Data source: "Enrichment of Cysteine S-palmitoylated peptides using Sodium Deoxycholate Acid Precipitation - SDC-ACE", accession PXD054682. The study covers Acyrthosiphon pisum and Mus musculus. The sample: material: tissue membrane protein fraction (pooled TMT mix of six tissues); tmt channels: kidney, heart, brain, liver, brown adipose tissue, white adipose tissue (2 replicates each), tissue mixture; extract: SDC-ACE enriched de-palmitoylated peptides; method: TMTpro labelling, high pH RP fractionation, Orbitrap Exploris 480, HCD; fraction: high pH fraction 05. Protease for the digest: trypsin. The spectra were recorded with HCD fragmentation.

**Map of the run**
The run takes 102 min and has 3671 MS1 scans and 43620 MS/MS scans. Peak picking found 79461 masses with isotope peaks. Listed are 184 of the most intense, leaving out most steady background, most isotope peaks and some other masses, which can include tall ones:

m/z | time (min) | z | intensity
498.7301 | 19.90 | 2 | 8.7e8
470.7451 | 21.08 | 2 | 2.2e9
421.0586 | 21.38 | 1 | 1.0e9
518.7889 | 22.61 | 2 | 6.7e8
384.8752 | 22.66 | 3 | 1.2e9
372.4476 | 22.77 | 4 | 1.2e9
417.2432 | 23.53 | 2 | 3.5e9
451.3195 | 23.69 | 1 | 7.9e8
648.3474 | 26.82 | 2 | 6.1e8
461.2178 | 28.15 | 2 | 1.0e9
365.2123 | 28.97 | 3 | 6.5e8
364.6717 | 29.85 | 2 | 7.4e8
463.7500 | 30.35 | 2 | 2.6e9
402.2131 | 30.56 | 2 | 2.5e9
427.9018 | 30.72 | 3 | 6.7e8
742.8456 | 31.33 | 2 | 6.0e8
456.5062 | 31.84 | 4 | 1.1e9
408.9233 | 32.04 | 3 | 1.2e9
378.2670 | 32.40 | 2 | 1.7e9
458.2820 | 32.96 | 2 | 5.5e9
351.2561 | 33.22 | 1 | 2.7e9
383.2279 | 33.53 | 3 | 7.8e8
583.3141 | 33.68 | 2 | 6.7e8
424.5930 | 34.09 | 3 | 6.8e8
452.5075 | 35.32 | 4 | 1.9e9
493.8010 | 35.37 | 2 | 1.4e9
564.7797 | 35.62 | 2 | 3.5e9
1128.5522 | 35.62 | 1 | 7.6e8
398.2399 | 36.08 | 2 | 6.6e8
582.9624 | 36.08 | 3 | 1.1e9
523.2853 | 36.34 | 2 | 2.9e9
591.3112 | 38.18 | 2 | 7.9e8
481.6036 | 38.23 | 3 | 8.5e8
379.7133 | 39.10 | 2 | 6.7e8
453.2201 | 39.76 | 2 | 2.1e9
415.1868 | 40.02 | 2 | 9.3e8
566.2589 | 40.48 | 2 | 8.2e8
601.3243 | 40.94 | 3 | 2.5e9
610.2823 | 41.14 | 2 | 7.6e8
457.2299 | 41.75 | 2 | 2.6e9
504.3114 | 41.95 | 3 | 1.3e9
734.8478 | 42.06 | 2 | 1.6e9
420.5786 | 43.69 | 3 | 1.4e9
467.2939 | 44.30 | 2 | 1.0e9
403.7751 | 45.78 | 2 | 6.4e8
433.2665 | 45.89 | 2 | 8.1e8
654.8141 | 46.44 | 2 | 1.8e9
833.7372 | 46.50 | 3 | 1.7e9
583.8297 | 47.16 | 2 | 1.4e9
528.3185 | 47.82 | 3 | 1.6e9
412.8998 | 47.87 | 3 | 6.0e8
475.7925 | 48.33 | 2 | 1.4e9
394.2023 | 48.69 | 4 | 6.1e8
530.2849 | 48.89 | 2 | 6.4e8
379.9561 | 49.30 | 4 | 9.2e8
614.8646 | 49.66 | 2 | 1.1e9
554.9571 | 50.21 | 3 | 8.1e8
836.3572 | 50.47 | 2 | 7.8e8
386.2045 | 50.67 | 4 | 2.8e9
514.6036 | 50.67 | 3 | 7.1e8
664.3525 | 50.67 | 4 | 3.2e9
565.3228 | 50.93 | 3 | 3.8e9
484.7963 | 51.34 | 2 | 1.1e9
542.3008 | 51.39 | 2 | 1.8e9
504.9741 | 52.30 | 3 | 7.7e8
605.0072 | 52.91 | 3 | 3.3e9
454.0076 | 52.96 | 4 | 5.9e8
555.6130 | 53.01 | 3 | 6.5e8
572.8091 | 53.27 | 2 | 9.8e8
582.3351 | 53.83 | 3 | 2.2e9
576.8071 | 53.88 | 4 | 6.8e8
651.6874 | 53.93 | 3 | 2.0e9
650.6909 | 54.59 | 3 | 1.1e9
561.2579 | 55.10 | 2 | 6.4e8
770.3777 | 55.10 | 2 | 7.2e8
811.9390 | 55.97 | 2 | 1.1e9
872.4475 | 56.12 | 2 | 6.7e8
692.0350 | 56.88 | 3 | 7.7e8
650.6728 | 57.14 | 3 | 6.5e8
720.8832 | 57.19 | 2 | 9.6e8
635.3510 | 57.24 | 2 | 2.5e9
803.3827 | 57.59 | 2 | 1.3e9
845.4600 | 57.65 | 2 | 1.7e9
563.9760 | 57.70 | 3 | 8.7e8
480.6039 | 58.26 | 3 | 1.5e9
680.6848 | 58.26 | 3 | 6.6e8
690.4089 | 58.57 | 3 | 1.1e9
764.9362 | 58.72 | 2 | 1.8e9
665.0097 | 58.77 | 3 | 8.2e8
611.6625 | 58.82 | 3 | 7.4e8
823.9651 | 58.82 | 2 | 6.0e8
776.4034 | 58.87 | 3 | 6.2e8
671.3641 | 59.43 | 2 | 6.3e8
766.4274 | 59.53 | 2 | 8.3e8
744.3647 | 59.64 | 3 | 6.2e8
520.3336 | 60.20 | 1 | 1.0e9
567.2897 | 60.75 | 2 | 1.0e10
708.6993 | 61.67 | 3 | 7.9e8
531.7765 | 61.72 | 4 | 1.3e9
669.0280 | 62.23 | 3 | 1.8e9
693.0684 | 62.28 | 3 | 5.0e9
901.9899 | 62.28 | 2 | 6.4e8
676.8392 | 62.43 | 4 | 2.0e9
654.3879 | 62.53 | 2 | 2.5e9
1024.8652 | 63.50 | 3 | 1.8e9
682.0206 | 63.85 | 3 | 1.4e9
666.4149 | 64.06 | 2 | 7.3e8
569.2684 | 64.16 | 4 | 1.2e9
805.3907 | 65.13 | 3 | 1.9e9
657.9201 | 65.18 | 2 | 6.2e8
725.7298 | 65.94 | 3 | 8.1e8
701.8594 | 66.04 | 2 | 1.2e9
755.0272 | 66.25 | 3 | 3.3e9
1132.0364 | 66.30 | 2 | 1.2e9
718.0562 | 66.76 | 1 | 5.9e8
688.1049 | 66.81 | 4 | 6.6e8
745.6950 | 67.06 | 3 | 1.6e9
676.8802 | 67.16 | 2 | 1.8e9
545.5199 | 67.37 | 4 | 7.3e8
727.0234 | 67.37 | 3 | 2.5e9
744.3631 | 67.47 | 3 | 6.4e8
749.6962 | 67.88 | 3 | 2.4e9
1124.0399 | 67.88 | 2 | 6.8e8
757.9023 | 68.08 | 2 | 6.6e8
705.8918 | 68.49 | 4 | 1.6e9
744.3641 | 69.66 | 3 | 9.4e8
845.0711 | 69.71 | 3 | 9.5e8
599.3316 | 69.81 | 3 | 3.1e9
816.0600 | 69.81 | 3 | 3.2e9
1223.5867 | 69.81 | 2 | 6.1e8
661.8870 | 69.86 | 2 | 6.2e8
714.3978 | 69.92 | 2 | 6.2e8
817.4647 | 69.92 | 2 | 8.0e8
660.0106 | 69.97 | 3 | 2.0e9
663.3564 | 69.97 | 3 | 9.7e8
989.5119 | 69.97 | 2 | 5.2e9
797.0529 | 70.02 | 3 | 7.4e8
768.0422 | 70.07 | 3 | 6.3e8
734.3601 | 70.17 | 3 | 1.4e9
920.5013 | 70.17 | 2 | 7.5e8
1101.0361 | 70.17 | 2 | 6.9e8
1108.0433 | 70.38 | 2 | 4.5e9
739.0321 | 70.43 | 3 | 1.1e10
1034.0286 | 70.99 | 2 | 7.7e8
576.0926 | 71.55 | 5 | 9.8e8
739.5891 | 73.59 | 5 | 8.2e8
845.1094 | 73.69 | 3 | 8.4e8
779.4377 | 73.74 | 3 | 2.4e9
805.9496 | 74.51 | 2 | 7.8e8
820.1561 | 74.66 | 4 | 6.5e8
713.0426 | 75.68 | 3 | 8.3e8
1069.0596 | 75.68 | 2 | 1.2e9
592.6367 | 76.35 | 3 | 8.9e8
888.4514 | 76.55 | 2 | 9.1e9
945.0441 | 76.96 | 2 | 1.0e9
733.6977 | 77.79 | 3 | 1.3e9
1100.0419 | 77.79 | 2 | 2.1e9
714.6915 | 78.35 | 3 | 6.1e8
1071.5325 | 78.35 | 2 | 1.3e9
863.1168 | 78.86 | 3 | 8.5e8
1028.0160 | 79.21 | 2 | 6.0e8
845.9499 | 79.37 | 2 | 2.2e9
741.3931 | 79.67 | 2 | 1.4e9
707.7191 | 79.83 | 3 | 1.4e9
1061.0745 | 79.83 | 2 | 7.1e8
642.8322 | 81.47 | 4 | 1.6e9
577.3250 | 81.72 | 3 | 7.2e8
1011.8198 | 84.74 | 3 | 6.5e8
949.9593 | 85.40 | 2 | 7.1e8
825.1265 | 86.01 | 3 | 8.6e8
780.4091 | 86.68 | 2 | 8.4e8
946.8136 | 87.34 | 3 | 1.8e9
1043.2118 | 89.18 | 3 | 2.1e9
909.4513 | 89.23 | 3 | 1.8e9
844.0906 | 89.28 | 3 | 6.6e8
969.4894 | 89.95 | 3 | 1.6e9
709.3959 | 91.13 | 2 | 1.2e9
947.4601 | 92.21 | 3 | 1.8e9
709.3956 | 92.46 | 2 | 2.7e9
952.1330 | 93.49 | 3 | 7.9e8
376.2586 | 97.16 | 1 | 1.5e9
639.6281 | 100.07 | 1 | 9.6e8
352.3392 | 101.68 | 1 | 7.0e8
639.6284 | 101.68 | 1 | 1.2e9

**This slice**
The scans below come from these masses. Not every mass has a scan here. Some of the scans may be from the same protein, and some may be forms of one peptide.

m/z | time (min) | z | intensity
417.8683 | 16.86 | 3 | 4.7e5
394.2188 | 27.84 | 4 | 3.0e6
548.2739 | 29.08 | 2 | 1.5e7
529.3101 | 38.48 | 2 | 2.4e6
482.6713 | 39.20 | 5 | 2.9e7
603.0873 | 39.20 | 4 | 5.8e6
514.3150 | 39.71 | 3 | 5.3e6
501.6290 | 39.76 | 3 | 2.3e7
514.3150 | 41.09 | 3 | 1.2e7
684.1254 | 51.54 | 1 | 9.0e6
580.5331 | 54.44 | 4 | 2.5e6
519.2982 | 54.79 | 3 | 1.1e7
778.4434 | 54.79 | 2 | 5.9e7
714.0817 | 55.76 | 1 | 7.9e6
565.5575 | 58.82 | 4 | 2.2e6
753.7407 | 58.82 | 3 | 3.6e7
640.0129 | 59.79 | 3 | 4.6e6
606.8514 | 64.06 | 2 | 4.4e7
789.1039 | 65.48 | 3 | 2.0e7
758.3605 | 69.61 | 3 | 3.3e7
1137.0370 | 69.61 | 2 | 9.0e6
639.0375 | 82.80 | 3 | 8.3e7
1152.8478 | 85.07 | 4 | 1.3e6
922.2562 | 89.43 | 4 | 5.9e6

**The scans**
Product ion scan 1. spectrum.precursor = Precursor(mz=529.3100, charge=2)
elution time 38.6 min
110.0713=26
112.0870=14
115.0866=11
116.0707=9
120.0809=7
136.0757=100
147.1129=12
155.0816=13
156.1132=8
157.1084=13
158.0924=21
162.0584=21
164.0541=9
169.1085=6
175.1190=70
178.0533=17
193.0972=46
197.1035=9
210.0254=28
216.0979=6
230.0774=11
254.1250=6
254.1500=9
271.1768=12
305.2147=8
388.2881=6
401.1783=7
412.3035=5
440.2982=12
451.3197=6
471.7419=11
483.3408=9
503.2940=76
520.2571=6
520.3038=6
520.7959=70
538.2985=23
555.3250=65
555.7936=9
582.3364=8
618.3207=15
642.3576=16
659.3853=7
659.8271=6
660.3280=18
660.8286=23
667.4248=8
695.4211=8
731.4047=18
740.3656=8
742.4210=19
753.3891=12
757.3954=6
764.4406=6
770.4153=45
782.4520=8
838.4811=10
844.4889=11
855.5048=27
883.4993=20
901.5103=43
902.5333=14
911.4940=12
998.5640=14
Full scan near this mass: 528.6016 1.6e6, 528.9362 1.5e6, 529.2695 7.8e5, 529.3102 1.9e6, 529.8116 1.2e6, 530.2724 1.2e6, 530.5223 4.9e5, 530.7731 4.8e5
Possible peptides:
- RGIIDSQIR | very strong, 99%
Source protein: Nesprin-1 (Syne1, Q6ZWR6)
What each peak is:
y1+	175.1190
y4+	503.2940
y5+	618.3207
y6+	731.4047
y7+	844.4889
y8+	901.5103
b4+	440.2982
b5+	555.3250
b6+	642.3576
b7+	770.4153
b8+	883.4993
y1-H2O+	157.1084
y1-NH3+	158.0924
y2-NH3+	271.1768
b2-NH3+	197.1035
b5-NH3+	538.2985
b7-NH3+	753.3891
a4+	412.3035
a7+	742.4210
a8+	855.5048
prec-H2O++	520.3038
prec-NH3++	520.7959
int SQ	216.0979
immonium R-NH3	112.0870

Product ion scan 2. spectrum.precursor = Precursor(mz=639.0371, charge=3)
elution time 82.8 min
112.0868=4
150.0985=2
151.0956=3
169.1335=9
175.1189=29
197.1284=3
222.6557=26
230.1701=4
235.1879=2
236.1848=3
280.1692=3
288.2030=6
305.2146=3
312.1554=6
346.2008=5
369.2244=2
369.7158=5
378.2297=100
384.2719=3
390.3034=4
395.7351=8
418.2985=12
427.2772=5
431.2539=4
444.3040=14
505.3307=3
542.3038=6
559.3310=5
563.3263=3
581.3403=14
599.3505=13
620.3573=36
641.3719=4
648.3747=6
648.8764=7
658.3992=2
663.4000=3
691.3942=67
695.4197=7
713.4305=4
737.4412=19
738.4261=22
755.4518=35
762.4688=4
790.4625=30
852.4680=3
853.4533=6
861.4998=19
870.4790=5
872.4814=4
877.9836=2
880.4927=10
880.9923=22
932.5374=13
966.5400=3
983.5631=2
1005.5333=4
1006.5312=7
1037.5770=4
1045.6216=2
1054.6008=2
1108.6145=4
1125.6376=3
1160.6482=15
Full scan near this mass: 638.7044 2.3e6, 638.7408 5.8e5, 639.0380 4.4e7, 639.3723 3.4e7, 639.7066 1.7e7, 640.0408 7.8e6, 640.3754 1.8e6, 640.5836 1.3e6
Possible peptides:
- [+304.2071]-ISDAVAALDPVDLRR | very strong, 99%
Source protein: Myomesin 2 (Myom2, Q14BI5)
What each peak is:
y1+	175.1189
y3+	444.3040
y3++	222.6557
y4+	559.3310
y4++	280.1692
y5+	658.3992
y6+	755.4518
y6++	378.2297
y7+	870.4790
y8+	983.5631
y9+	1054.6008
y10+	1125.6376
y10++	563.3263
y12++	648.3747
b1+	418.2985
b2+	505.3307
b3+	620.3573
b4+	691.3942
b5+	790.4625
b6+	861.4998
b7+	932.5374
b8+	1045.6216
b9+	1160.6482
y3-NH3+	427.2772
y4-NH3+	542.3038
y5-NH3+	641.3719
y6-H2O+	737.4412
y6-NH3+	738.4261
y6-H2O++	369.2244
y6-NH3++	369.7158
y7-H2O+	852.4680
y7-NH3+	853.4533
y8-NH3+	966.5400
y9-NH3+	1037.5770
y10-NH3+	1108.6145
a1+	390.3034
a4+	663.4000
a5+	762.4688
int PV-CO	169.1335
int PV	197.1284
int DPV	312.1554
int PVDLR	581.3403
immonium R-NH3	112.0868
cleaved tag	305.2146
y12++ isotope	648.8764

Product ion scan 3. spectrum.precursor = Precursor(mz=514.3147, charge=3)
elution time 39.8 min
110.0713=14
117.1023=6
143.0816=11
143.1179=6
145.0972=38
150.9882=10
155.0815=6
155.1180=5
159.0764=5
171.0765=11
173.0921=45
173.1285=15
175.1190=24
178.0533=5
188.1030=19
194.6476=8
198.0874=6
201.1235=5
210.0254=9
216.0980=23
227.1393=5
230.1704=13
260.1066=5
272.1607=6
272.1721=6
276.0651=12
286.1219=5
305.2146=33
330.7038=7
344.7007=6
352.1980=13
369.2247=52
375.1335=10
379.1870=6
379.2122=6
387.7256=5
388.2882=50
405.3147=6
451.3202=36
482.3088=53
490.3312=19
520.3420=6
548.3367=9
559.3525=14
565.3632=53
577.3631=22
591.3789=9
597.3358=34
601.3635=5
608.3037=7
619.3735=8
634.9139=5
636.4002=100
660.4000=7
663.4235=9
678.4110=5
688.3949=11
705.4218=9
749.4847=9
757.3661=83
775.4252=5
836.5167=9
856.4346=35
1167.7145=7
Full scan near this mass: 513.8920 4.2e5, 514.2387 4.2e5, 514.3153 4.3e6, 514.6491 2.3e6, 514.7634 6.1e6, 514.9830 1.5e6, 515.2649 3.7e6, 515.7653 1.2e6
Possible peptides:
- NTGK[+304.2071]SIANK[+304.2071] | very strong, 99%
Source protein: Isocitrate dehydrogenase [NAD] subunit gamma 1, mitochondrial (Idh3g, P70404)
What each peak is:
y1+	451.3202
y2+	565.3632
y3+	636.4002
y4+	749.4847
y5+	836.5167
y6++	634.9139
y7++	663.4235
b2+	216.0980
b4+	705.4218
y2-NH3+	548.3367
y3-NH3+	619.3735
b2-H2O+	198.0874
b4-NH3+	688.3949
b4-NH3++	344.7007
b5-NH3+	775.4252
b5-H2O++	387.7256
a2+	188.1030
int SIA	272.1607
int GK[+304.2071]S-H2O	559.3525
int GK[+304.2071]S	577.3631
int TGK[+304.2071]	591.3789
int TGK[+304.2071]S	678.4110
cleaved tag	305.2146

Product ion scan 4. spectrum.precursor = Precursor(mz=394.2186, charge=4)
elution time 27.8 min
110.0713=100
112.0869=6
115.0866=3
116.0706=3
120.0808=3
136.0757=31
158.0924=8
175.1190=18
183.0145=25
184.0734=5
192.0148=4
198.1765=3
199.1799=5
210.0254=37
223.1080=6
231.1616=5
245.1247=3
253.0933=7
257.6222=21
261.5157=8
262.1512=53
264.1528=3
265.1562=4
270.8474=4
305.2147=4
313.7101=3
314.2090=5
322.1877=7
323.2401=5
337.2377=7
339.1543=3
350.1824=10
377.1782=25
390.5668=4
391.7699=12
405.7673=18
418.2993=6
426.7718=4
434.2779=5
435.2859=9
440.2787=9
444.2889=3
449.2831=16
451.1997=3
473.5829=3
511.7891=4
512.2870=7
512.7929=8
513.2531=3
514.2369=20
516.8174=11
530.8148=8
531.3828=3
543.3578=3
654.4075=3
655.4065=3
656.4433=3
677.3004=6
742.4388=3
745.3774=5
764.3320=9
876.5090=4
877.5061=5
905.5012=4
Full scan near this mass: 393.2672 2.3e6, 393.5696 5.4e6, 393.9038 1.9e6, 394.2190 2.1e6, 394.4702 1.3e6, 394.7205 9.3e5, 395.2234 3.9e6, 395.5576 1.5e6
Possible peptides:
- [+304.2071]-RVLHSYHDSR | very strong, 99%
Source protein: Septin-6 (Septin6, Q9R1T4)
What each peak is:
y1+	175.1190
y2+	262.1512
y3+	377.1782
y4+	514.2369
y4++	257.6222
y5+	677.3004
y5++	339.1543
y6+	764.3320
y7++	451.1997
b1++	231.1616
b3++	337.2377
b4++	405.7673
b4+++	270.8474
b5++	449.2831
b6++	530.8148
y1-NH3+	158.0924
y2-NH3+	245.1247
b2-NH3+	543.3578
b3-NH3+	656.4433
b5-H2O++	440.2787
int HD	253.0933
immonium H	110.0713
immonium R-NH3	112.0869
immonium Y	136.0757
cleaved tag	305.2147

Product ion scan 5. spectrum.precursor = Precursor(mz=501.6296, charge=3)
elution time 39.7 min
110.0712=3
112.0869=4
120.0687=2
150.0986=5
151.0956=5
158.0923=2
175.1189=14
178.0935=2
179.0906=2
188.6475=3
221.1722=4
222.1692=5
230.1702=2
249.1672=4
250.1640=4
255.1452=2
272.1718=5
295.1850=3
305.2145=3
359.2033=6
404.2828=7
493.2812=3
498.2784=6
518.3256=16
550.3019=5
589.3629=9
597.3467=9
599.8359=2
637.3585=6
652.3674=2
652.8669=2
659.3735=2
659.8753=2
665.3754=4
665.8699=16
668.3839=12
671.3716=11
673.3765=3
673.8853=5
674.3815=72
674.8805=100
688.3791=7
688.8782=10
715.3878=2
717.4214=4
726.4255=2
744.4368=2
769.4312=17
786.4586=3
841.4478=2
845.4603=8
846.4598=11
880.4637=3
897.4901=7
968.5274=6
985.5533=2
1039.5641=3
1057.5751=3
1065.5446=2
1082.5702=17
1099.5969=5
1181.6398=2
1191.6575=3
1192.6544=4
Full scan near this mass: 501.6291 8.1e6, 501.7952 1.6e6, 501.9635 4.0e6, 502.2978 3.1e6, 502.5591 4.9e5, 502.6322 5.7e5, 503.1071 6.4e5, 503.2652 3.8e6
Possible peptides:
- [+304.2071]-VNAQTAVRSPR | very strong, 99%
Source protein: Myomesin 2 (Myom2, Q14BI5)
What each peak is:
y1+	175.1189
y2+	272.1718
y3+	359.2033
y7+	786.4586
y9+	985.5533
y9++	493.2812
y10+	1099.5969
y10++	550.3019
b1+	404.2828
b2+	518.3256
b3+	589.3629
b4+	717.4214
y1-NH3+	158.0923
y2-NH3+	255.1452
y4-NH3+	498.2784
y5-NH3+	597.3467
y6-NH3+	668.3839
y7-NH3+	769.4312
y8-NH3+	897.4901
y9-NH3+	968.5274
y10-NH3+	1082.5702
immonium R-NH3	112.0869
cleaved tag	305.2145

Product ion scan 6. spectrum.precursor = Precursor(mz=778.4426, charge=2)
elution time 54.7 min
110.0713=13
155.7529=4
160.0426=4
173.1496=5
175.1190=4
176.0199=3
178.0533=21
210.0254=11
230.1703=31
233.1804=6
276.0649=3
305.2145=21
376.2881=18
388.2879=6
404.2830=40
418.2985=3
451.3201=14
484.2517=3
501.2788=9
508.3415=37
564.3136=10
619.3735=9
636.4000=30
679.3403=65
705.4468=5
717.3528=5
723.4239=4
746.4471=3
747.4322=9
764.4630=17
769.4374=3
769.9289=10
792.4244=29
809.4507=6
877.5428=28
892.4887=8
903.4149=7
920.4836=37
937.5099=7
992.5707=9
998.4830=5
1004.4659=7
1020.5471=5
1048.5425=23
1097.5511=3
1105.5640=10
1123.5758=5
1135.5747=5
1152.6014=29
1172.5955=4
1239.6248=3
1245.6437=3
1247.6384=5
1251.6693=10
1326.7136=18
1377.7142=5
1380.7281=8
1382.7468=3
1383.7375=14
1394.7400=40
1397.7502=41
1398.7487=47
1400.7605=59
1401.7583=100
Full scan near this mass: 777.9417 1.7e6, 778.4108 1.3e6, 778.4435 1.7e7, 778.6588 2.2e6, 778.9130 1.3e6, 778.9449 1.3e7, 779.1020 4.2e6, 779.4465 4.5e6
Possible peptides:
- [+304.2071]-VC[+57.0215]DLQQGK[+304.2071] | very strong, 99%
Source protein: Myomesin 2 (Myom2, Q14BI5)
What each peak is:
y1+	451.3201
y2+	508.3415
y3+	636.4000
y4+	764.4630
y5+	877.5428
y6+	992.5707
y7+	1152.6014
b1+	404.2830
b2+	564.3136
b3+	679.3403
b4+	792.4244
b5+	920.4836
b6+	1048.5425
b7+	1105.5640
y3-NH3+	619.3735
y4-H2O+	746.4471
y4-NH3+	747.4322
y7-NH3+	1135.5747
a1+	376.2881
a5+	892.4887
a6+	1020.5471
prec-H2O++	769.4374
prec-NH3++	769.9289
int C[+57.0215]D	276.0649
cleaved tag	305.2145

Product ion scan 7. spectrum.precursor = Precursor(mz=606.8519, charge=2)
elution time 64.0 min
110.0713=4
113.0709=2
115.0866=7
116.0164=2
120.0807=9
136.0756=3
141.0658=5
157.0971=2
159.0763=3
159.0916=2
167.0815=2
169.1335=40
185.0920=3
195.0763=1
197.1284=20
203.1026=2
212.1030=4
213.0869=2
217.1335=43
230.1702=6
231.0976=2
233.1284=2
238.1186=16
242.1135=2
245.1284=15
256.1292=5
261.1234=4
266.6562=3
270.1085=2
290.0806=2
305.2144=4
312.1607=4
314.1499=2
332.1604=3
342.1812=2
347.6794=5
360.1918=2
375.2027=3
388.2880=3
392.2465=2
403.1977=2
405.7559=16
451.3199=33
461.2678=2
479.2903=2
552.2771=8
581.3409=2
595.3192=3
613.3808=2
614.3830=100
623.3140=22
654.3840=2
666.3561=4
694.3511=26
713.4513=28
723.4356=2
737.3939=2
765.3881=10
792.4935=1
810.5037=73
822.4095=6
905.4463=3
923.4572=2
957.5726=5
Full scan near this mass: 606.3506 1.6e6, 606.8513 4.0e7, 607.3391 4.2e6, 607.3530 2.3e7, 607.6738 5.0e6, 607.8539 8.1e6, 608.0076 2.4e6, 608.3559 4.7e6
Possible peptides:
- ASPFPVYK[+304.2071] | very strong, 99%
Source protein: Contactin-1 (Cntn1, P12960)
What each peak is:
y1+	451.3199
y2+	614.3830
y3+	713.4513
y4+	810.5037
y4++	405.7559
y5+	957.5726
y5++	479.2903
b2+	159.0763
b3+	256.1292
b4+	403.1977
y4-H2O+	792.4935
b2-H2O+	141.0658
b3-H2O+	238.1186
a4+	375.2027
int SP-CO	157.0971
int SP-H2O	167.0815
int PV-CO	169.1335
int SP	185.0920
int PV	197.1284
int PF-CO	217.1335
int PF	245.1284
int SPF-H2O	314.1499
int SPF	332.1604
int PFP	342.1812
int PVY	360.1918
immonium F	120.0807
immonium Y	136.0756
cleaved tag	305.2144

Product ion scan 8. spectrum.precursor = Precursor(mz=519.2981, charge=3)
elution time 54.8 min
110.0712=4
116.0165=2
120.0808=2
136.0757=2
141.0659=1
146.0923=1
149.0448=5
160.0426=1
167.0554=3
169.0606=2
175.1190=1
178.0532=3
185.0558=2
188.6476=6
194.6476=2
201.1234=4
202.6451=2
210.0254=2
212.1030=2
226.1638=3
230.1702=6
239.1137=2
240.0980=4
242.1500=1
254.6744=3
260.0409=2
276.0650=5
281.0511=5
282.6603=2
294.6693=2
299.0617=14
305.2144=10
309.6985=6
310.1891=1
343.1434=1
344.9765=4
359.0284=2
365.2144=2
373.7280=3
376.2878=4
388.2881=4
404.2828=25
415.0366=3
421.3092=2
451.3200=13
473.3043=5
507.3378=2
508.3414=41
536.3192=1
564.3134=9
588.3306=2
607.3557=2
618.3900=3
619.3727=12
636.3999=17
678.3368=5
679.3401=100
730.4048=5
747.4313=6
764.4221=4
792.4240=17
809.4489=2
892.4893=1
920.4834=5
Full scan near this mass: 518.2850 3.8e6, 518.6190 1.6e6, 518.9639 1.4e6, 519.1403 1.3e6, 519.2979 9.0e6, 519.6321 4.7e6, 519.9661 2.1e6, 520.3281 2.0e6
The same neutral mass as scan 6, in a different charge state and at about the same time. Shared peaks include that scan's b1+, b2+, b3+, b4+, b5+, y1+, y2+ and y3+.
Possible peptides:
- [+304.2071]-VC[+57.0215]DLQQGK[+304.2071] | very strong, 99%
Source protein: Myomesin 2 (Myom2, Q14BI5)
What each peak is:
y1+	451.3200
y1++	226.1638
y2+	508.3414
y2++	254.6744
y3+	636.3999
b1+	404.2828
b2+	564.3134
b3+	679.3401
b4+	792.4240
b5+	920.4834
y3-H2O+	618.3900
y3-NH3+	619.3727
y3-NH3++	310.1891
y4-NH3+	747.4313
a1+	376.2878
a2+	536.3192
a5+	892.4893
int LQ	242.1500
int C[+57.0215]D	276.0650
cleaved tag	305.2144

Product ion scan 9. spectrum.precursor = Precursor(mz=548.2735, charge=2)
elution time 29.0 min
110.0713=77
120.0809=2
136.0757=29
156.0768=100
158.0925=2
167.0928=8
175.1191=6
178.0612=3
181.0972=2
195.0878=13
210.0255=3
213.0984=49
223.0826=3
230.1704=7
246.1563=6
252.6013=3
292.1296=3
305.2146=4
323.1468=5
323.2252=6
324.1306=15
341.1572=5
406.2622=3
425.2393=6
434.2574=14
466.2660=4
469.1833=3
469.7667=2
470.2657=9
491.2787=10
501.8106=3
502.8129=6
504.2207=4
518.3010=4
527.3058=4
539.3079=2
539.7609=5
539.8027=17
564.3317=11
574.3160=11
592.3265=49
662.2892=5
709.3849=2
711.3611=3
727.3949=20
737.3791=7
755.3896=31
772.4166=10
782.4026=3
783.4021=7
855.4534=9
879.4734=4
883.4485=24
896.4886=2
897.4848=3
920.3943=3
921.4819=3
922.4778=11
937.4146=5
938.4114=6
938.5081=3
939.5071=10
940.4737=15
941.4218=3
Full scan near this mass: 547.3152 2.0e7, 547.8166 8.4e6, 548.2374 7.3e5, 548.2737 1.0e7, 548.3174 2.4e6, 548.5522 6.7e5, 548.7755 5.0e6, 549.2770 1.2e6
Possible peptides:
- [+304.2071]-EGTYQGH | very strong, 99%
Source protein: Cytochrome c oxidase subunit 3 (mt-Co3, P00416)
What each peak is:
y1+	156.0768
y2+	213.0984
y3+	341.1572
y4+	504.2207
y6+	662.2892
b1+	434.2574
b2+	491.2787
b3+	592.3265
b4+	755.3896
b5+	883.4485
b6+	940.4737
y2-H2O+	195.0878
y3-H2O+	323.1468
y3-NH3+	324.1306
b3-H2O+	574.3160
b4-H2O+	737.3791
a1+	406.2622
a3+	564.3317
a4+	727.3949
a5+	855.4534
prec-NH3++	539.7609
int YQ	292.1296
immonium H	110.0713
immonium Y	136.0757
cleaved tag	305.2146

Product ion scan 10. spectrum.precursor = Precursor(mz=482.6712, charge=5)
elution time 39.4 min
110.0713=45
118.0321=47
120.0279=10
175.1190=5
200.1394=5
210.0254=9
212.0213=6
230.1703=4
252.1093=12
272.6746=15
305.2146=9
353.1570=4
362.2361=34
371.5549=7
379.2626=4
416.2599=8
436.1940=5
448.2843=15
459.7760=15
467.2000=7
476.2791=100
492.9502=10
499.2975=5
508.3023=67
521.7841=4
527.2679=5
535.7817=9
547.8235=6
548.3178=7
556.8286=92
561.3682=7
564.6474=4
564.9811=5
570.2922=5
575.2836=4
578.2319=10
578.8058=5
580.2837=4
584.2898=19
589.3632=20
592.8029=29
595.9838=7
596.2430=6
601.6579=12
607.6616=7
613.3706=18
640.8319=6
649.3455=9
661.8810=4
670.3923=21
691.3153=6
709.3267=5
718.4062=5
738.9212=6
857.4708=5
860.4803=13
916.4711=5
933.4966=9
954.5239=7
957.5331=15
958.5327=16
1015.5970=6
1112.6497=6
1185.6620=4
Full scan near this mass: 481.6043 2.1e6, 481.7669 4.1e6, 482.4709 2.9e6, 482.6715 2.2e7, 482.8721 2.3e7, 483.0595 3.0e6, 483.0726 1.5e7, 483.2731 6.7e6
Possible peptides:
- [+304.2071]-GNIETNHNLPPSHK[+304.2071]SR | very strong, 99%
Source protein: Isocitrate dehydrogenase [NAD] subunit gamma 1, mitochondrial (Idh3g, P70404)
What each peak is:
y1+	175.1190
y4++	416.2599
y5++	459.7760
y6+	1015.5970
y6++	508.3023
y7+	1112.6497
y7++	556.8286
y7+++	371.5549
y8++	613.3706
y9++	670.3923
y10++	738.9212
y10+++	492.9502
y12+++	564.6474
y13+++	607.6616
b1+	362.2361
b2+	476.2791
b3+	589.3632
b4+	718.4062
b6+	933.4966
b7++	535.7817
b8++	592.8029
b9++	649.3455
y6-H2O++	499.2975
y7-H2O++	547.8235
y7-NH3++	548.3178
y9-NH3++	661.8810
y14-H2O++	958.5327
b6-NH3+	916.4711
b7-NH3++	527.2679
b8-NH3++	584.2898
b9-NH3++	640.8319
a2+	448.2843
a3+	561.3682
int NH	252.1093
int TNH	353.1570
int TNHN	467.2000
immonium H	110.0713
cleaved tag	305.2146
y12+++ isotope	564.9811

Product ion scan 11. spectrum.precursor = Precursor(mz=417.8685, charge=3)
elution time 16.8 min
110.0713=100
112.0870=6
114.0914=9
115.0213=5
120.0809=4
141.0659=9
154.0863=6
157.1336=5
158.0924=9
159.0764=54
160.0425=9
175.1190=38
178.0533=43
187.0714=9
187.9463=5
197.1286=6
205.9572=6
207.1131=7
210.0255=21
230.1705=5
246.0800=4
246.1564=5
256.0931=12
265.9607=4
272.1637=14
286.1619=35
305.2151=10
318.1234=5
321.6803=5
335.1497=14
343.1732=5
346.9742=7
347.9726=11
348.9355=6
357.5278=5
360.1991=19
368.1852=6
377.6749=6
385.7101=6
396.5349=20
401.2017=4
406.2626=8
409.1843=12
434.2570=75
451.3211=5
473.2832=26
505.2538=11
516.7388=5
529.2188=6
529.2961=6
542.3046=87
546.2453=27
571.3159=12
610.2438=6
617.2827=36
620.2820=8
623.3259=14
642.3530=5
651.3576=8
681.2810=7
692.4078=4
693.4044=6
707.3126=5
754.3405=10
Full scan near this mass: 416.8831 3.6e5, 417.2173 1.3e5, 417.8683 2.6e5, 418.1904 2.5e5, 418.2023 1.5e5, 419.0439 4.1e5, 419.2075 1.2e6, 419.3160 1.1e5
Possible peptides:
- [+304.2071]-EHAQM[+15.9949]C[+57.0215]R | very strong, 99%
Source protein: Nesprin-1 (Syne1, Q6ZWR6)
What each peak is:
y1+	175.1190
y2+	335.1497
y4+	610.2438
y5+	681.2810
b1+	434.2570
b2+	571.3159
b2++	286.1619
b3+	642.3530
b3++	321.6803
b4++	385.7101
y1-NH3+	158.0924
y2-NH3+	318.1234
y4-CH4SO+	546.2453
y5-CH4SO+	617.2827
y6-CH4SO+	754.3405
a1+	406.2626
prec-CH4SO+++	396.5349
immonium H	110.0713
immonium R-NH3	112.0870
cleaved tag	305.2151

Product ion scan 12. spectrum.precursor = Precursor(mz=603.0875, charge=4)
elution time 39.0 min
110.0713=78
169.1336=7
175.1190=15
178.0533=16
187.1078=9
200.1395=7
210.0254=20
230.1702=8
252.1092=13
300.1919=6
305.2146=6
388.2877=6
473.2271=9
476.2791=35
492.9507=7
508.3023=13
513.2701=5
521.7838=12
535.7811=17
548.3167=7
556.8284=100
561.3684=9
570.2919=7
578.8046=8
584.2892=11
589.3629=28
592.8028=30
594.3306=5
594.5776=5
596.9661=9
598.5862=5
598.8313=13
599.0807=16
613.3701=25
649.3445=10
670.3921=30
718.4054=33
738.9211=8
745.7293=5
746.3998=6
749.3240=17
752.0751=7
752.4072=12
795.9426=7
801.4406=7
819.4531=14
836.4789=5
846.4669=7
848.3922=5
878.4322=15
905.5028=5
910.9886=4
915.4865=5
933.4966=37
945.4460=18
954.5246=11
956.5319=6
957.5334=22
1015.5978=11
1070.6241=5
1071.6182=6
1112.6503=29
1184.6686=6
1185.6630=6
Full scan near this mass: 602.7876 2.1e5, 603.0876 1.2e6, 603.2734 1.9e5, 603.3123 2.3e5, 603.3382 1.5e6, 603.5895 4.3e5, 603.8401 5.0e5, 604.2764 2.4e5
The same neutral mass as scan 10, at another charge and at about the same time. The peaks in common include scan 10's y6+, y6++, y7+, y7++, y8++, y9++, y10++ and y10+++.
Possible peptides:
- [+304.2071]-GNIETNHNLPPSHK[+304.2071]SR | very strong, 99%
Source protein: Isocitrate dehydrogenase [NAD] subunit gamma 1, mitochondrial (Idh3g, P70404)
What each peak is:
y1+	175.1190
y6+	1015.5978
y6++	508.3023
y7+	1112.6503
y7++	556.8284
y8++	613.3701
y9++	670.3921
y10++	738.9211
y10+++	492.9507
y11++	795.9426
y12++	846.4669
y13++	910.9886
b2+	476.2791
b3+	589.3629
b4+	718.4054
b5+	819.4531
b6+	933.4966
b7++	535.7811
b8++	592.8028
b9++	649.3445
b11++	746.3998
y7-NH3++	548.3167
b5-H2O+	801.4406
b6-H2O+	915.4865
b8-NH3++	584.2892
a3+	561.3684
a6+	905.5028
prec-H2O++++	598.5862
prec-NH3++++	598.8313
int NH	252.1092
immonium H	110.0713
cleaved tag	305.2146
prec-NH3++++ isotope	599.0807

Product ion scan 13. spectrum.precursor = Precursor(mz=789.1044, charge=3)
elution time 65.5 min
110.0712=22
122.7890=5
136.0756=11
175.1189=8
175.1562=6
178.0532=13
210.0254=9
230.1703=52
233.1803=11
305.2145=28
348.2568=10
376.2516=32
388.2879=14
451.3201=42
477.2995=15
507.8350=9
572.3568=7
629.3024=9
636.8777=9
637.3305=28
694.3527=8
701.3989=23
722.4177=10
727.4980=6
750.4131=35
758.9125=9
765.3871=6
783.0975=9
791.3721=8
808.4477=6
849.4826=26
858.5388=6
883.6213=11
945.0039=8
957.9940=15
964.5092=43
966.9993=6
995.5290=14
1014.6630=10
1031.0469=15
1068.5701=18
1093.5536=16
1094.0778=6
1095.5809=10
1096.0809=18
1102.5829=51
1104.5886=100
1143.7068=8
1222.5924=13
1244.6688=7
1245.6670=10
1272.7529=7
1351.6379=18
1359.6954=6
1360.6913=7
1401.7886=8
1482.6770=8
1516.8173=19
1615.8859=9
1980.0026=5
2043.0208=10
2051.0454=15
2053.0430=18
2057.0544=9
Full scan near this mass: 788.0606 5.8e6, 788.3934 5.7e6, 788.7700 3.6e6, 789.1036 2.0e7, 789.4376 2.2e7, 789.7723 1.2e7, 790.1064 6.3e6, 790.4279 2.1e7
Possible peptides:
- [+304.2071]-ATC[+57.0215]LVDEEEMK[+304.2071]K[+304.2071] | very strong, 99%
Source protein: Inter-alpha-trypsin inhibitor heavy chain H1 (Itih1, Q61702)
What each peak is:
y1+	451.3201
y2+	883.6213
y3+	1014.6630
y3++	507.8350
y4+	1143.7068
y4++	572.3568
y5+	1272.7529
y5++	636.8777
y6+	1401.7886
y6++	701.3989
y7+	1516.8173
y7++	758.9125
y8+	1615.8859
y8++	808.4477
y10++	945.0039
y11++	995.5290
b1+	376.2516
b2+	477.2995
b3+	637.3305
b4+	750.4131
b5+	849.4826
b6+	964.5092
b7+	1093.5536
b8+	1222.5924
b9+	1351.6379
b10+	1482.6770
b11++	957.9940
a1+	348.2568
a4+	722.4177
prec-H2O+++	783.0975
cleaved tag	305.2145

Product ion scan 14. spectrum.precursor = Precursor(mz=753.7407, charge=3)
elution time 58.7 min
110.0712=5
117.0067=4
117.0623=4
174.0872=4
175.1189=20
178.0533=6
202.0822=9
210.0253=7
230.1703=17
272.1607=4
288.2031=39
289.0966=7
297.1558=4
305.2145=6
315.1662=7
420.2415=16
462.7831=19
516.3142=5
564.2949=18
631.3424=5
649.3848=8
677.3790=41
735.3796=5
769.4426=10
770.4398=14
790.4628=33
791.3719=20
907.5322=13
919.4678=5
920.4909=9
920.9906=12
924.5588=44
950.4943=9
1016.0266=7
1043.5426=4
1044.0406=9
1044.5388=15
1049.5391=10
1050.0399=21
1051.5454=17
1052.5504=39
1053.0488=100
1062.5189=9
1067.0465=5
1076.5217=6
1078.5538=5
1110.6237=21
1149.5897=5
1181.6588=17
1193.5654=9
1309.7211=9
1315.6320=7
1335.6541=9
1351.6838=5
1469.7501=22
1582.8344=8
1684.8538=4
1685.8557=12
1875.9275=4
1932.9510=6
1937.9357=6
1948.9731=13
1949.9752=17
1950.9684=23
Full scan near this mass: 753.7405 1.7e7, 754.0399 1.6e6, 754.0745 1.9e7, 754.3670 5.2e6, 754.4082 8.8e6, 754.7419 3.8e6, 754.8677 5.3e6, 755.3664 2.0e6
Possible peptides:
- [+304.2071]-DGSLIC[+57.0215]QAGEPGK[+304.2071]YR | very strong, 99%
Source protein: Myomesin 2 (Myom2, Q14BI5)
What each peak is:
y1+	175.1189
y5+	924.5588
y5++	462.7831
y7+	1110.6237
y8+	1181.6588
y9+	1309.7211
y10+	1469.7501
y10++	735.3796
y11+	1582.8344
y14++	920.4909
b1+	420.2415
b3+	564.2949
b4+	677.3790
b5+	790.4628
b6+	950.4943
b7+	1078.5538
b8+	1149.5897
b10+	1335.6541
y5-NH3+	907.5322
a4+	649.3848
cleaved tag	305.2145
y14++ isotope	920.9906

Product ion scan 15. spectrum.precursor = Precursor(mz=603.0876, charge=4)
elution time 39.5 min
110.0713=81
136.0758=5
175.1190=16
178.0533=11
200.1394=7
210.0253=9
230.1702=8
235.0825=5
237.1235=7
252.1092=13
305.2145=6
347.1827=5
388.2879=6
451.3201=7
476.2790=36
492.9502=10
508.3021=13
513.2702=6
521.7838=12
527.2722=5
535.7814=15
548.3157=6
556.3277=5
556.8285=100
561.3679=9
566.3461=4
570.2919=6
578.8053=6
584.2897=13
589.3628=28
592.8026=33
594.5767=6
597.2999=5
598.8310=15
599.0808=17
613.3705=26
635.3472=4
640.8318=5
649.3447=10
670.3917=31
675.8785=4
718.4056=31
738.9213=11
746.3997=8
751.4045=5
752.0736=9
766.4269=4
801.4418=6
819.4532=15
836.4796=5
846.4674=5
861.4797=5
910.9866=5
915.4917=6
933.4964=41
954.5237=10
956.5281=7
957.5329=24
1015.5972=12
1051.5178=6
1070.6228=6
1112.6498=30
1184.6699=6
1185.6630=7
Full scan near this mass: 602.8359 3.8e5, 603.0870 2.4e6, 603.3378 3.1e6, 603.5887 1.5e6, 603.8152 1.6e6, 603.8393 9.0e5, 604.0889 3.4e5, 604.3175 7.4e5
Same precursor as scan 12. Shared peaks include that scan's y7+, y7++, y8++, y9++, y10++, y10+++, y12++ and y13++.
Possible peptides:
- [+304.2071]-GNIETNHNLPPSHK[+304.2071]SR | very strong, 99%
Source protein: Isocitrate dehydrogenase [NAD] subunit gamma 1, mitochondrial (Idh3g, P70404)
What each peak is:
y1+	175.1190
y6+	1015.5972
y6++	508.3021
y7+	1112.6498
y7++	556.8285
y8++	613.3705
y9++	670.3917
y10++	738.9213
y10+++	492.9502
y12++	846.4674
y13++	910.9866
b2+	476.2790
b3+	589.3628
b4+	718.4056
b5+	819.4532
b6+	933.4964
b7++	535.7814
b8++	592.8026
b9++	649.3447
b11++	746.3997
y7-NH3++	548.3157
b5-H2O+	801.4418
b6-H2O+	915.4917
b7-NH3++	527.2722
b8-NH3++	584.2897
b9-NH3++	640.8318
a3+	561.3679
prec-NH3++++	598.8310
int NH	252.1092
immonium H	110.0713
cleaved tag	305.2145
prec-NH3++++ isotope	599.0808

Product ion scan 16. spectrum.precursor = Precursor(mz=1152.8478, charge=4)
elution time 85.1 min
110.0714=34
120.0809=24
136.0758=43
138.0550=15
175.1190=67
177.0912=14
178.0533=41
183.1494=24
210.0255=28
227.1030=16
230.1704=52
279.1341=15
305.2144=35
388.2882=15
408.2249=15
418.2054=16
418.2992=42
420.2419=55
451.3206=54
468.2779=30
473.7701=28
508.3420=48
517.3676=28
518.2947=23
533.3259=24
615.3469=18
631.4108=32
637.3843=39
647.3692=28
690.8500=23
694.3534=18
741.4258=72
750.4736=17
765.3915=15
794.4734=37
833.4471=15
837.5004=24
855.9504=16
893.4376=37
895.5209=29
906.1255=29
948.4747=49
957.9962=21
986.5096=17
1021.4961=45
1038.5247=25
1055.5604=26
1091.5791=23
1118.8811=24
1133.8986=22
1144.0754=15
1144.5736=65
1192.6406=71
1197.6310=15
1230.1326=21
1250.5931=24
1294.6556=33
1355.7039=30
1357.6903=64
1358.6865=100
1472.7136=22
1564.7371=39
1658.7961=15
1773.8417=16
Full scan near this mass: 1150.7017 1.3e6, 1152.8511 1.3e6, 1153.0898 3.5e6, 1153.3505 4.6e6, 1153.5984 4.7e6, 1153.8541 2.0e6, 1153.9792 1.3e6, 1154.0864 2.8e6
Possible peptides:
- [+304.2071]-YGHGVSEEDK[+304.2071]GFGPIFEEQPINTIYPEESLEGK[+304.2071] | strong, 90%
Source protein: Contactin-1 (Cntn1, P12960)
What each peak is:
y1+	451.3206
y2+	508.3420
y3+	637.3843
y4+	750.4736
y5+	837.5004
y8+	1192.6406
y9+	1355.7039
b1+	468.2779
b10++	855.9504
b12++	957.9962
b13++	986.5096
b15++	1091.5791
immonium H	110.0714
immonium F	120.0809
immonium Y	136.0758
cleaved tag	305.2144

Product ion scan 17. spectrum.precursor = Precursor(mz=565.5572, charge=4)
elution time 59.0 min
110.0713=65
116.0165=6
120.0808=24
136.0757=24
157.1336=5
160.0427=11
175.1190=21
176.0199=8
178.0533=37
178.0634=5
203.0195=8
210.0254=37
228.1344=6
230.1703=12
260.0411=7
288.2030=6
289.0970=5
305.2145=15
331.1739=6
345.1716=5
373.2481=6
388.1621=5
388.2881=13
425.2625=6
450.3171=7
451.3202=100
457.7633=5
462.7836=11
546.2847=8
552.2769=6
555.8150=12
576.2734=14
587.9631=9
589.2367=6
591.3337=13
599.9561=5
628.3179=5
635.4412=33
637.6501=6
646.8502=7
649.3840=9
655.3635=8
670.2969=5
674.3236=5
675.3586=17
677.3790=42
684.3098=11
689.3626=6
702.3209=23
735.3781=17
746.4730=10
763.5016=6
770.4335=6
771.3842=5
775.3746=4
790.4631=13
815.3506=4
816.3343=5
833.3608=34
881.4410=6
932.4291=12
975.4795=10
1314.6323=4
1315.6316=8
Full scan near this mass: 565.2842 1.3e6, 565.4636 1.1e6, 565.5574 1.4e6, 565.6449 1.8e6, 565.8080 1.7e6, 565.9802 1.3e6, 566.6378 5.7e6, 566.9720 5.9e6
Same neutral mass as scan 14, in a different charge state and at about the same time. Recurring here: scan 14's b4+, b5+, y1+, y5++ and y10++.
Possible peptides:
- [+304.2071]-DGSLIC[+57.0215]QAGEPGK[+304.2071]YR | very strong, 99%
Source protein: Myomesin 2 (Myom2, Q14BI5)
What each peak is:
y1+	175.1190
y5++	462.7836
y7++	555.8150
y8++	591.3337
y9++	655.3635
y10++	735.3781
b4+	677.3790
b5+	790.4631
y9-NH3++	646.8502
b3-H2O+	546.2847
a4+	649.3840
immonium Y	136.0757
cleaved tag	305.2145

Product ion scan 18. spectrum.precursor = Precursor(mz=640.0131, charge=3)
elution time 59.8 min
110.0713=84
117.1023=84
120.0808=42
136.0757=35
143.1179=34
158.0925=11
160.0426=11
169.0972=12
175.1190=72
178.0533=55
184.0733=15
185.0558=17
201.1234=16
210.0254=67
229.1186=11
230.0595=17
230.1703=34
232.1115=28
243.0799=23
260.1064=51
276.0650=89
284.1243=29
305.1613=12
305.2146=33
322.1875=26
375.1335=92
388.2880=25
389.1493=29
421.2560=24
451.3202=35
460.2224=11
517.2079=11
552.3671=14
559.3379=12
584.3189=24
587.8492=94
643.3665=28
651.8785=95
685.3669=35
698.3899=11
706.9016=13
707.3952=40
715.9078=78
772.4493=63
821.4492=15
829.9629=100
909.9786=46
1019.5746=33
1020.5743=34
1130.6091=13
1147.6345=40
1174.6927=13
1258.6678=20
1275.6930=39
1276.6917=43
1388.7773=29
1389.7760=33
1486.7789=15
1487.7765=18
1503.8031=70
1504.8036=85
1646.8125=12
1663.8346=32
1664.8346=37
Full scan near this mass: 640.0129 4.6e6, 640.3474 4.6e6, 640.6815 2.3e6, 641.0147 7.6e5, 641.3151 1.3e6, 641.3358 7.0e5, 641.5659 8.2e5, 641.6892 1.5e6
Possible peptides:
- VC[+57.0215]DLQQGK[+304.2071]TYVFR | very strong, 99%
Source protein: Myomesin 2 (Myom2, Q14BI5)
What each peak is:
y1+	175.1190
y2+	322.1875
y3+	421.2560
y4+	584.3189
y5+	685.3669
y6++	559.3379
y7+	1174.6927
y7++	587.8492
y8++	651.8785
y9++	715.9078
y10++	772.4493
y11++	829.9629
y12++	909.9786
b2+	260.1064
b3+	375.1335
y1-NH3+	158.0925
y2-NH3+	305.1613
y8-NH3++	643.3665
y9-H2O++	706.9016
y9-NH3++	707.3952
y11-NH3++	821.4492
a2+	232.1115
int DL-CO	201.1234
int DL	229.1186
int C[+57.0215]D	276.0650
int C[+57.0215]DL	389.1493
int C[+57.0215]DLQ	517.2079
immonium F	120.0808
immonium Y	136.0757
cleaved tag	305.2146

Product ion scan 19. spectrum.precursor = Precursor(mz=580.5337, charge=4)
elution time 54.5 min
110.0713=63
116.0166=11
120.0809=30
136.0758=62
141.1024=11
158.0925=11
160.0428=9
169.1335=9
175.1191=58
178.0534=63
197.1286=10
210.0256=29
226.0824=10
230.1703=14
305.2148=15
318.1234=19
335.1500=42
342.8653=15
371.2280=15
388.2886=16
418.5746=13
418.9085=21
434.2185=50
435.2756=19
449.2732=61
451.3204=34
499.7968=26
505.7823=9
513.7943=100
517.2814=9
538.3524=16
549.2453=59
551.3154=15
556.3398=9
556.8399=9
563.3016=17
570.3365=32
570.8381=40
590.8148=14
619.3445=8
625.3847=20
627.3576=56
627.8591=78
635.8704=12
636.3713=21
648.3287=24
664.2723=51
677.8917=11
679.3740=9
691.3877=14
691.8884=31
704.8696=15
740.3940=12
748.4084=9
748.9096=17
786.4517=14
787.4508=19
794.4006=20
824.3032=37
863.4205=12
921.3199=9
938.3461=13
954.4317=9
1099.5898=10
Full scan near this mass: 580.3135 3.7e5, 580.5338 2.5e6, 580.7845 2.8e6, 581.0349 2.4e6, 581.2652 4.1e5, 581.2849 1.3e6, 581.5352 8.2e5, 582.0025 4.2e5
Possible peptides:
- [+304.2071]-RWLHEINQNC[+57.0215]DDVC[+57.0215]R | very strong, 99%
Source protein: Ras-related protein Rab-35 (Rab35, Q6PHN9)
What each peak is:
y1+	175.1191
y2+	335.1500
y3+	434.2185
y4+	549.2453
y5+	664.2723
y6+	824.3032
y7+	938.3461
b4++	449.2732
b5++	513.7943
b5+++	342.8653
b6++	570.3365
b7++	627.3576
b7+++	418.5746
b8++	691.3877
b9++	748.4084
y1-NH3+	158.0925
y2-NH3+	318.1234
y7-NH3+	921.3199
immonium H	110.0713
cleaved tag	305.2148
b6++ isotope	570.8381
b7++ isotope	627.8591

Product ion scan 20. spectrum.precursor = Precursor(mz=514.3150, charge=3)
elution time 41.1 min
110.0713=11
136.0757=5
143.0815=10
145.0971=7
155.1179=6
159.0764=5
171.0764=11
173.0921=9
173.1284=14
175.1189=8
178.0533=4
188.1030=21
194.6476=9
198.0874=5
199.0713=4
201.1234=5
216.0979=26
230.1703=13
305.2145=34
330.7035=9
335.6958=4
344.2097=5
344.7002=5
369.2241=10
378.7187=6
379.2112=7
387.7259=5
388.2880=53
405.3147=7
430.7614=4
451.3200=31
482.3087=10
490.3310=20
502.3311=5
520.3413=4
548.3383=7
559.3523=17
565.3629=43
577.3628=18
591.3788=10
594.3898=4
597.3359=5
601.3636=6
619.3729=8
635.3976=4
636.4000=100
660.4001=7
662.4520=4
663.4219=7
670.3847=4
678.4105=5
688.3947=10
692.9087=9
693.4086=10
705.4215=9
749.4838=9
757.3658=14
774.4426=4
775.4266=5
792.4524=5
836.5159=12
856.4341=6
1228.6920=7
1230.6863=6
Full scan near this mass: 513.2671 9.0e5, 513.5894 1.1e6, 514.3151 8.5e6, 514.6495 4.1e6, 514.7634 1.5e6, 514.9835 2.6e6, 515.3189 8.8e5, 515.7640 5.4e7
The same precursor as scan 3. The peaks in common include that scan's b2+, b4+, y1+, y2+, y3+, y4+, y5+ and y7++.
Possible peptides:
- NTGK[+304.2071]SIANK[+304.2071] | very strong, 99%
Source protein: Isocitrate dehydrogenase [NAD] subunit gamma 1, mitochondrial (Idh3g, P70404)
What each peak is:
y1+	451.3200
y2+	565.3629
y3+	636.4000
y4+	749.4838
y5+	836.5159
y7++	663.4219
b2+	216.0979
b4+	705.4215
b5+	792.4524
y2-NH3+	548.3383
y3-NH3+	619.3729
b2-H2O+	198.0874
b2-NH3+	199.0713
b4-NH3+	688.3947
b4-H2O++	344.2097
b4-NH3++	344.7002
b5-H2O+	774.4426
b5-NH3+	775.4266
b5-H2O++	387.7259
a2+	188.1030
int TG	159.0764
int SI-CO	173.1284
int SI	201.1234
int GK[+304.2071]	490.3310
int K[+304.2071]S-H2O	502.3311
int K[+304.2071]S	520.3413
int GK[+304.2071]S-H2O	559.3523
int GK[+304.2071]S	577.3628
int TGK[+304.2071]	591.3788
int TGK[+304.2071]S	678.4105
cleaved tag	305.2145

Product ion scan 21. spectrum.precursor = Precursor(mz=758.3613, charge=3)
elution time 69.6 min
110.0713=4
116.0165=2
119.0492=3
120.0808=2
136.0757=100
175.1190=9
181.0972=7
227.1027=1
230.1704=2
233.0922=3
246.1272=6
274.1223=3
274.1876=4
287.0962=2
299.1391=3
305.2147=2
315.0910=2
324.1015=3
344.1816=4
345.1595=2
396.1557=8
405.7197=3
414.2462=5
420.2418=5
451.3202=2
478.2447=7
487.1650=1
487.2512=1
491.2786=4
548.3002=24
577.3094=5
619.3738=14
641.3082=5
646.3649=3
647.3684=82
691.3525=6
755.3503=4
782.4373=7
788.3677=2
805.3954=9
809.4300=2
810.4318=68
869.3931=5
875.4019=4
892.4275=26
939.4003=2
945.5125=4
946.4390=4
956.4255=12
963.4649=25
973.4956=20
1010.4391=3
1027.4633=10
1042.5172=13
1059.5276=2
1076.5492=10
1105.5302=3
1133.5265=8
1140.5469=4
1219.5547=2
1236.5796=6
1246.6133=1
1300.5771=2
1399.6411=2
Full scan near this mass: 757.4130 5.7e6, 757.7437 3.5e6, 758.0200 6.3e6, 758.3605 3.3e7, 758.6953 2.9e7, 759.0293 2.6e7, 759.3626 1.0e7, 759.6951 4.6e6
Possible peptides:
- [+304.2071]-DAGVYYC[+57.0215]LASNNYGM[+15.9949]VR | very strong, 99%
Source protein: Contactin-1 (Cntn1, P12960)
What each peak is:
y1+	175.1190
y2+	274.1876
y4+	478.2447
y5+	641.3082
y6+	755.3503
y7+	869.3931
y8+	956.4255
y9+	1027.4633
y10+	1140.5469
y11+	1300.5771
b1+	420.2418
b2+	491.2786
b3+	548.3002
b4+	647.3684
b5+	810.4318
b6+	973.4956
b7+	1133.5265
b8+	1246.6133
y4-CH4SO+	414.2462
y5-CH4SO+	577.3094
y6-CH4SO+	691.3525
y7-CH4SO+	805.3954
y8-CH4SO+	892.4275
y8-NH3+	939.4003
y9-CH4SO+	963.4649
y9-NH3+	1010.4391
y10-CH4SO+	1076.5492
y11-CH4SO+	1236.5796
y12-CH4SO+	1399.6411
a4+	619.3738
a5+	782.4373
a7+	1105.5302
int C[+57.0215]L-CO	246.1272
int C[+57.0215]L	274.1223
int YC[+57.0215]	324.1015
int C[+57.0215]LA	345.1595
int YYC[+57.0215]	487.1650
immonium Y	136.0757
cleaved tag	305.2147

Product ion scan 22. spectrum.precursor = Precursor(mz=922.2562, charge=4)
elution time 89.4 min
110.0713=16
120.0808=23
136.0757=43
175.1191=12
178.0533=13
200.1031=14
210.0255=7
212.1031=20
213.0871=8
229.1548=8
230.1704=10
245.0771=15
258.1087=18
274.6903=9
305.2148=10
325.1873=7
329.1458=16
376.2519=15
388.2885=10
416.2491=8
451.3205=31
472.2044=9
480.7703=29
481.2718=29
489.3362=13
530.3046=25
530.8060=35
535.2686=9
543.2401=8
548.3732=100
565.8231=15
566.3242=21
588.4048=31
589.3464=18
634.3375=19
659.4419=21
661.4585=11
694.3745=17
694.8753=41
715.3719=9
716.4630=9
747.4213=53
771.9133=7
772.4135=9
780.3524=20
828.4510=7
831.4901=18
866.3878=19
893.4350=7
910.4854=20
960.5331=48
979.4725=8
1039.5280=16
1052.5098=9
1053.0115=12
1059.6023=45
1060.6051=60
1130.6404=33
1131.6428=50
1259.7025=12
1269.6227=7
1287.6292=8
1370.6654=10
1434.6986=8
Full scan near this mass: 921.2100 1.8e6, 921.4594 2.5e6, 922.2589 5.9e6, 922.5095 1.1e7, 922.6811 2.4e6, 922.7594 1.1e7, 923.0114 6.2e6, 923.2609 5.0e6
Possible peptides:
- [+304.2071]-DDVLYETETPPDLEK[+304.2071]GVC[+57.0215]ELLIPK[+304.2071] | strong, 90%
Source protein: Myomesin 2 (Myom2, Q14BI5)
What each peak is:
y1+	451.3205
y2+	548.3732
y2++	274.6903
y3+	661.4585
b2+	535.2686
b3+	634.3375
b4+	747.4213
b5+	910.4854
b6+	1039.5280
b8+	1269.6227
b9+	1370.6654
immonium Y	136.0757
cleaved tag	305.2148

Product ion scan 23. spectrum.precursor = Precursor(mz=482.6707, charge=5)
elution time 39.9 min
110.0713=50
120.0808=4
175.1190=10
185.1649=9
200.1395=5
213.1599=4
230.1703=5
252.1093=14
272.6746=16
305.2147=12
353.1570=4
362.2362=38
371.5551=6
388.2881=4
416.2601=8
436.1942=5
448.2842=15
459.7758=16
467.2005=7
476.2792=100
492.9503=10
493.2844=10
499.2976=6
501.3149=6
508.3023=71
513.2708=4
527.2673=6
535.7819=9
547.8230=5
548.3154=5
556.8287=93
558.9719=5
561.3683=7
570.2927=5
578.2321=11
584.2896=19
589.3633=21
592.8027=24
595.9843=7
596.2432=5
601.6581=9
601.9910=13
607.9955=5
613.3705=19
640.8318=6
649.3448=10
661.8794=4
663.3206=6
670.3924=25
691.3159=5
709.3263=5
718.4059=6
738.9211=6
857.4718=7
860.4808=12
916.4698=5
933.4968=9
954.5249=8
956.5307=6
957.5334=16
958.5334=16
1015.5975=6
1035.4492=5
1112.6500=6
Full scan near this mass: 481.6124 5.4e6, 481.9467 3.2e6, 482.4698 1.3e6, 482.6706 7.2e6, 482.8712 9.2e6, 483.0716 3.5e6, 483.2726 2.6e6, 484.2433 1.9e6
Same precursor as scan 10. The peaks in common include scan 10's y6++, y7+, y7++, y7+++, y8++, y9++, y10++ and y10+++.
Possible peptides:
- [+304.2071]-GNIETNHNLPPSHK[+304.2071]SR | very strong, 99%
Source protein: Isocitrate dehydrogenase [NAD] subunit gamma 1, mitochondrial (Idh3g, P70404)
What each peak is:
y1+	175.1190
y4++	416.2601
y5++	459.7758
y6+	1015.5975
y6++	508.3023
y7+	1112.6500
y7++	556.8287
y7+++	371.5551
y8++	613.3705
y9++	670.3924
y10++	738.9211
y10+++	492.9503
b1+	362.2362
b2+	476.2792
b3+	589.3633
b4+	718.4059
b6+	933.4968
b7++	535.7819
b8++	592.8027
b9++	649.3448
y6-H2O++	499.2976
y7-H2O++	547.8230
y7-NH3++	548.3154
y9-NH3++	661.8794
y14-H2O++	958.5334
b6-NH3+	916.4698
b7-NH3++	527.2673
b8-NH3++	584.2896
b9-NH3++	640.8318
a2+	448.2842
a3+	561.3683
int NH	252.1093
int TNH	353.1570
int TNHN	467.2005
immonium H	110.0713
cleaved tag	305.2147
y10+++ isotope	493.2844

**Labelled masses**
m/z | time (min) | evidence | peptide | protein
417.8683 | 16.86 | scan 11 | [+304.2071]-EHAQM[+15.9949]C[+57.0215]R | Syne1
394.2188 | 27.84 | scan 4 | [+304.2071]-RVLHSYHDSR | Septin6
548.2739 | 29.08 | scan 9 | [+304.2071]-EGTYQGH | mt-Co3
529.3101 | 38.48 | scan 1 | RGIIDSQIR | Syne1
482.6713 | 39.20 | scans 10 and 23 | [+304.2071]-GNIETNHNLPPSHK[+304.2071]SR | Idh3g
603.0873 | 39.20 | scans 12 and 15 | [+304.2071]-GNIETNHNLPPSHK[+304.2071]SR | Idh3g
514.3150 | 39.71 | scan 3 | NTGK[+304.2071]SIANK[+304.2071] | Idh3g
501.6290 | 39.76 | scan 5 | [+304.2071]-VNAQTAVRSPR | Myom2
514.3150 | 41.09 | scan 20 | NTGK[+304.2071]SIANK[+304.2071] | Idh3g
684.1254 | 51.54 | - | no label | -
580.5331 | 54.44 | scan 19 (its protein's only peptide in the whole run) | [+304.2071]-RWLHEINQNC[+57.0215]DDVC[+57.0215]R | Rab35 (rests on one peptide)
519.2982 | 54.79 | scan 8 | [+304.2071]-VC[+57.0215]DLQQGK[+304.2071] | Myom2
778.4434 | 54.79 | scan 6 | [+304.2071]-VC[+57.0215]DLQQGK[+304.2071] | Myom2
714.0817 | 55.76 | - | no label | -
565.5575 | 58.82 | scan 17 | [+304.2071]-DGSLIC[+57.0215]QAGEPGK[+304.2071]YR | Myom2
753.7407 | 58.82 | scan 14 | [+304.2071]-DGSLIC[+57.0215]QAGEPGK[+304.2071]YR | Myom2
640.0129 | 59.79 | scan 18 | VC[+57.0215]DLQQGK[+304.2071]TYVFR | Myom2
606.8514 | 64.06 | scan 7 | ASPFPVYK[+304.2071] | Cntn1
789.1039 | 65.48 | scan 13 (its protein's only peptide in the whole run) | [+304.2071]-ATC[+57.0215]LVDEEEMK[+304.2071]K[+304.2071] | Itih1 (rests on one peptide)
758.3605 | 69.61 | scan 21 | [+304.2071]-DAGVYYC[+57.0215]LASNNYGM[+15.9949]VR | Cntn1
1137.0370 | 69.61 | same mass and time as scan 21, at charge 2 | [+304.2071]-DAGVYYC[+57.0215]LASNNYGM[+15.9949]VR | Cntn1
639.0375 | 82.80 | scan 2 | [+304.2071]-ISDAVAALDPVDLRR | Myom2
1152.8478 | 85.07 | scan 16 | [+304.2071]-YGHGVSEEDK[+304.2071]GFGPIFEEQPINTIYPEESLEGK[+304.2071] | Cntn1
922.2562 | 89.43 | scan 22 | [+304.2071]-DDVLYETETPPDLEK[+304.2071]GVC[+57.0215]ELLIPK[+304.2071] | Myom2

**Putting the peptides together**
- Scans 1 and 11: 2 peptides of Nesprin-1 (Syne1, Q6ZWR6). These scans cover residues 4780-4786 and 7558-7566 of its 8799 residues.
- Scans 2, 5, 6, 8, 14, 17, 18 and 22: 6 peptides of Myomesin 2 (Myom2, Q14BI5). These scans cover residues 190-204, 471-485, 559-569, 874-886 and 1166-1189 of its 1463 residues.
- Scans 3, 10, 12, 15, 20 and 23: 2 peptides of Isocitrate dehydrogenase [NAD] subunit gamma 1, mitochondrial (Idh3g, P70404). These scans cover residues 116-131 and 312-320 of its 393 residues.
- Scans 7, 16 and 21: 3 peptides of Contactin-1 (Cntn1, P12960). These scans cover residues 28-60, 69-76 and 108-124 of its 1020 residues.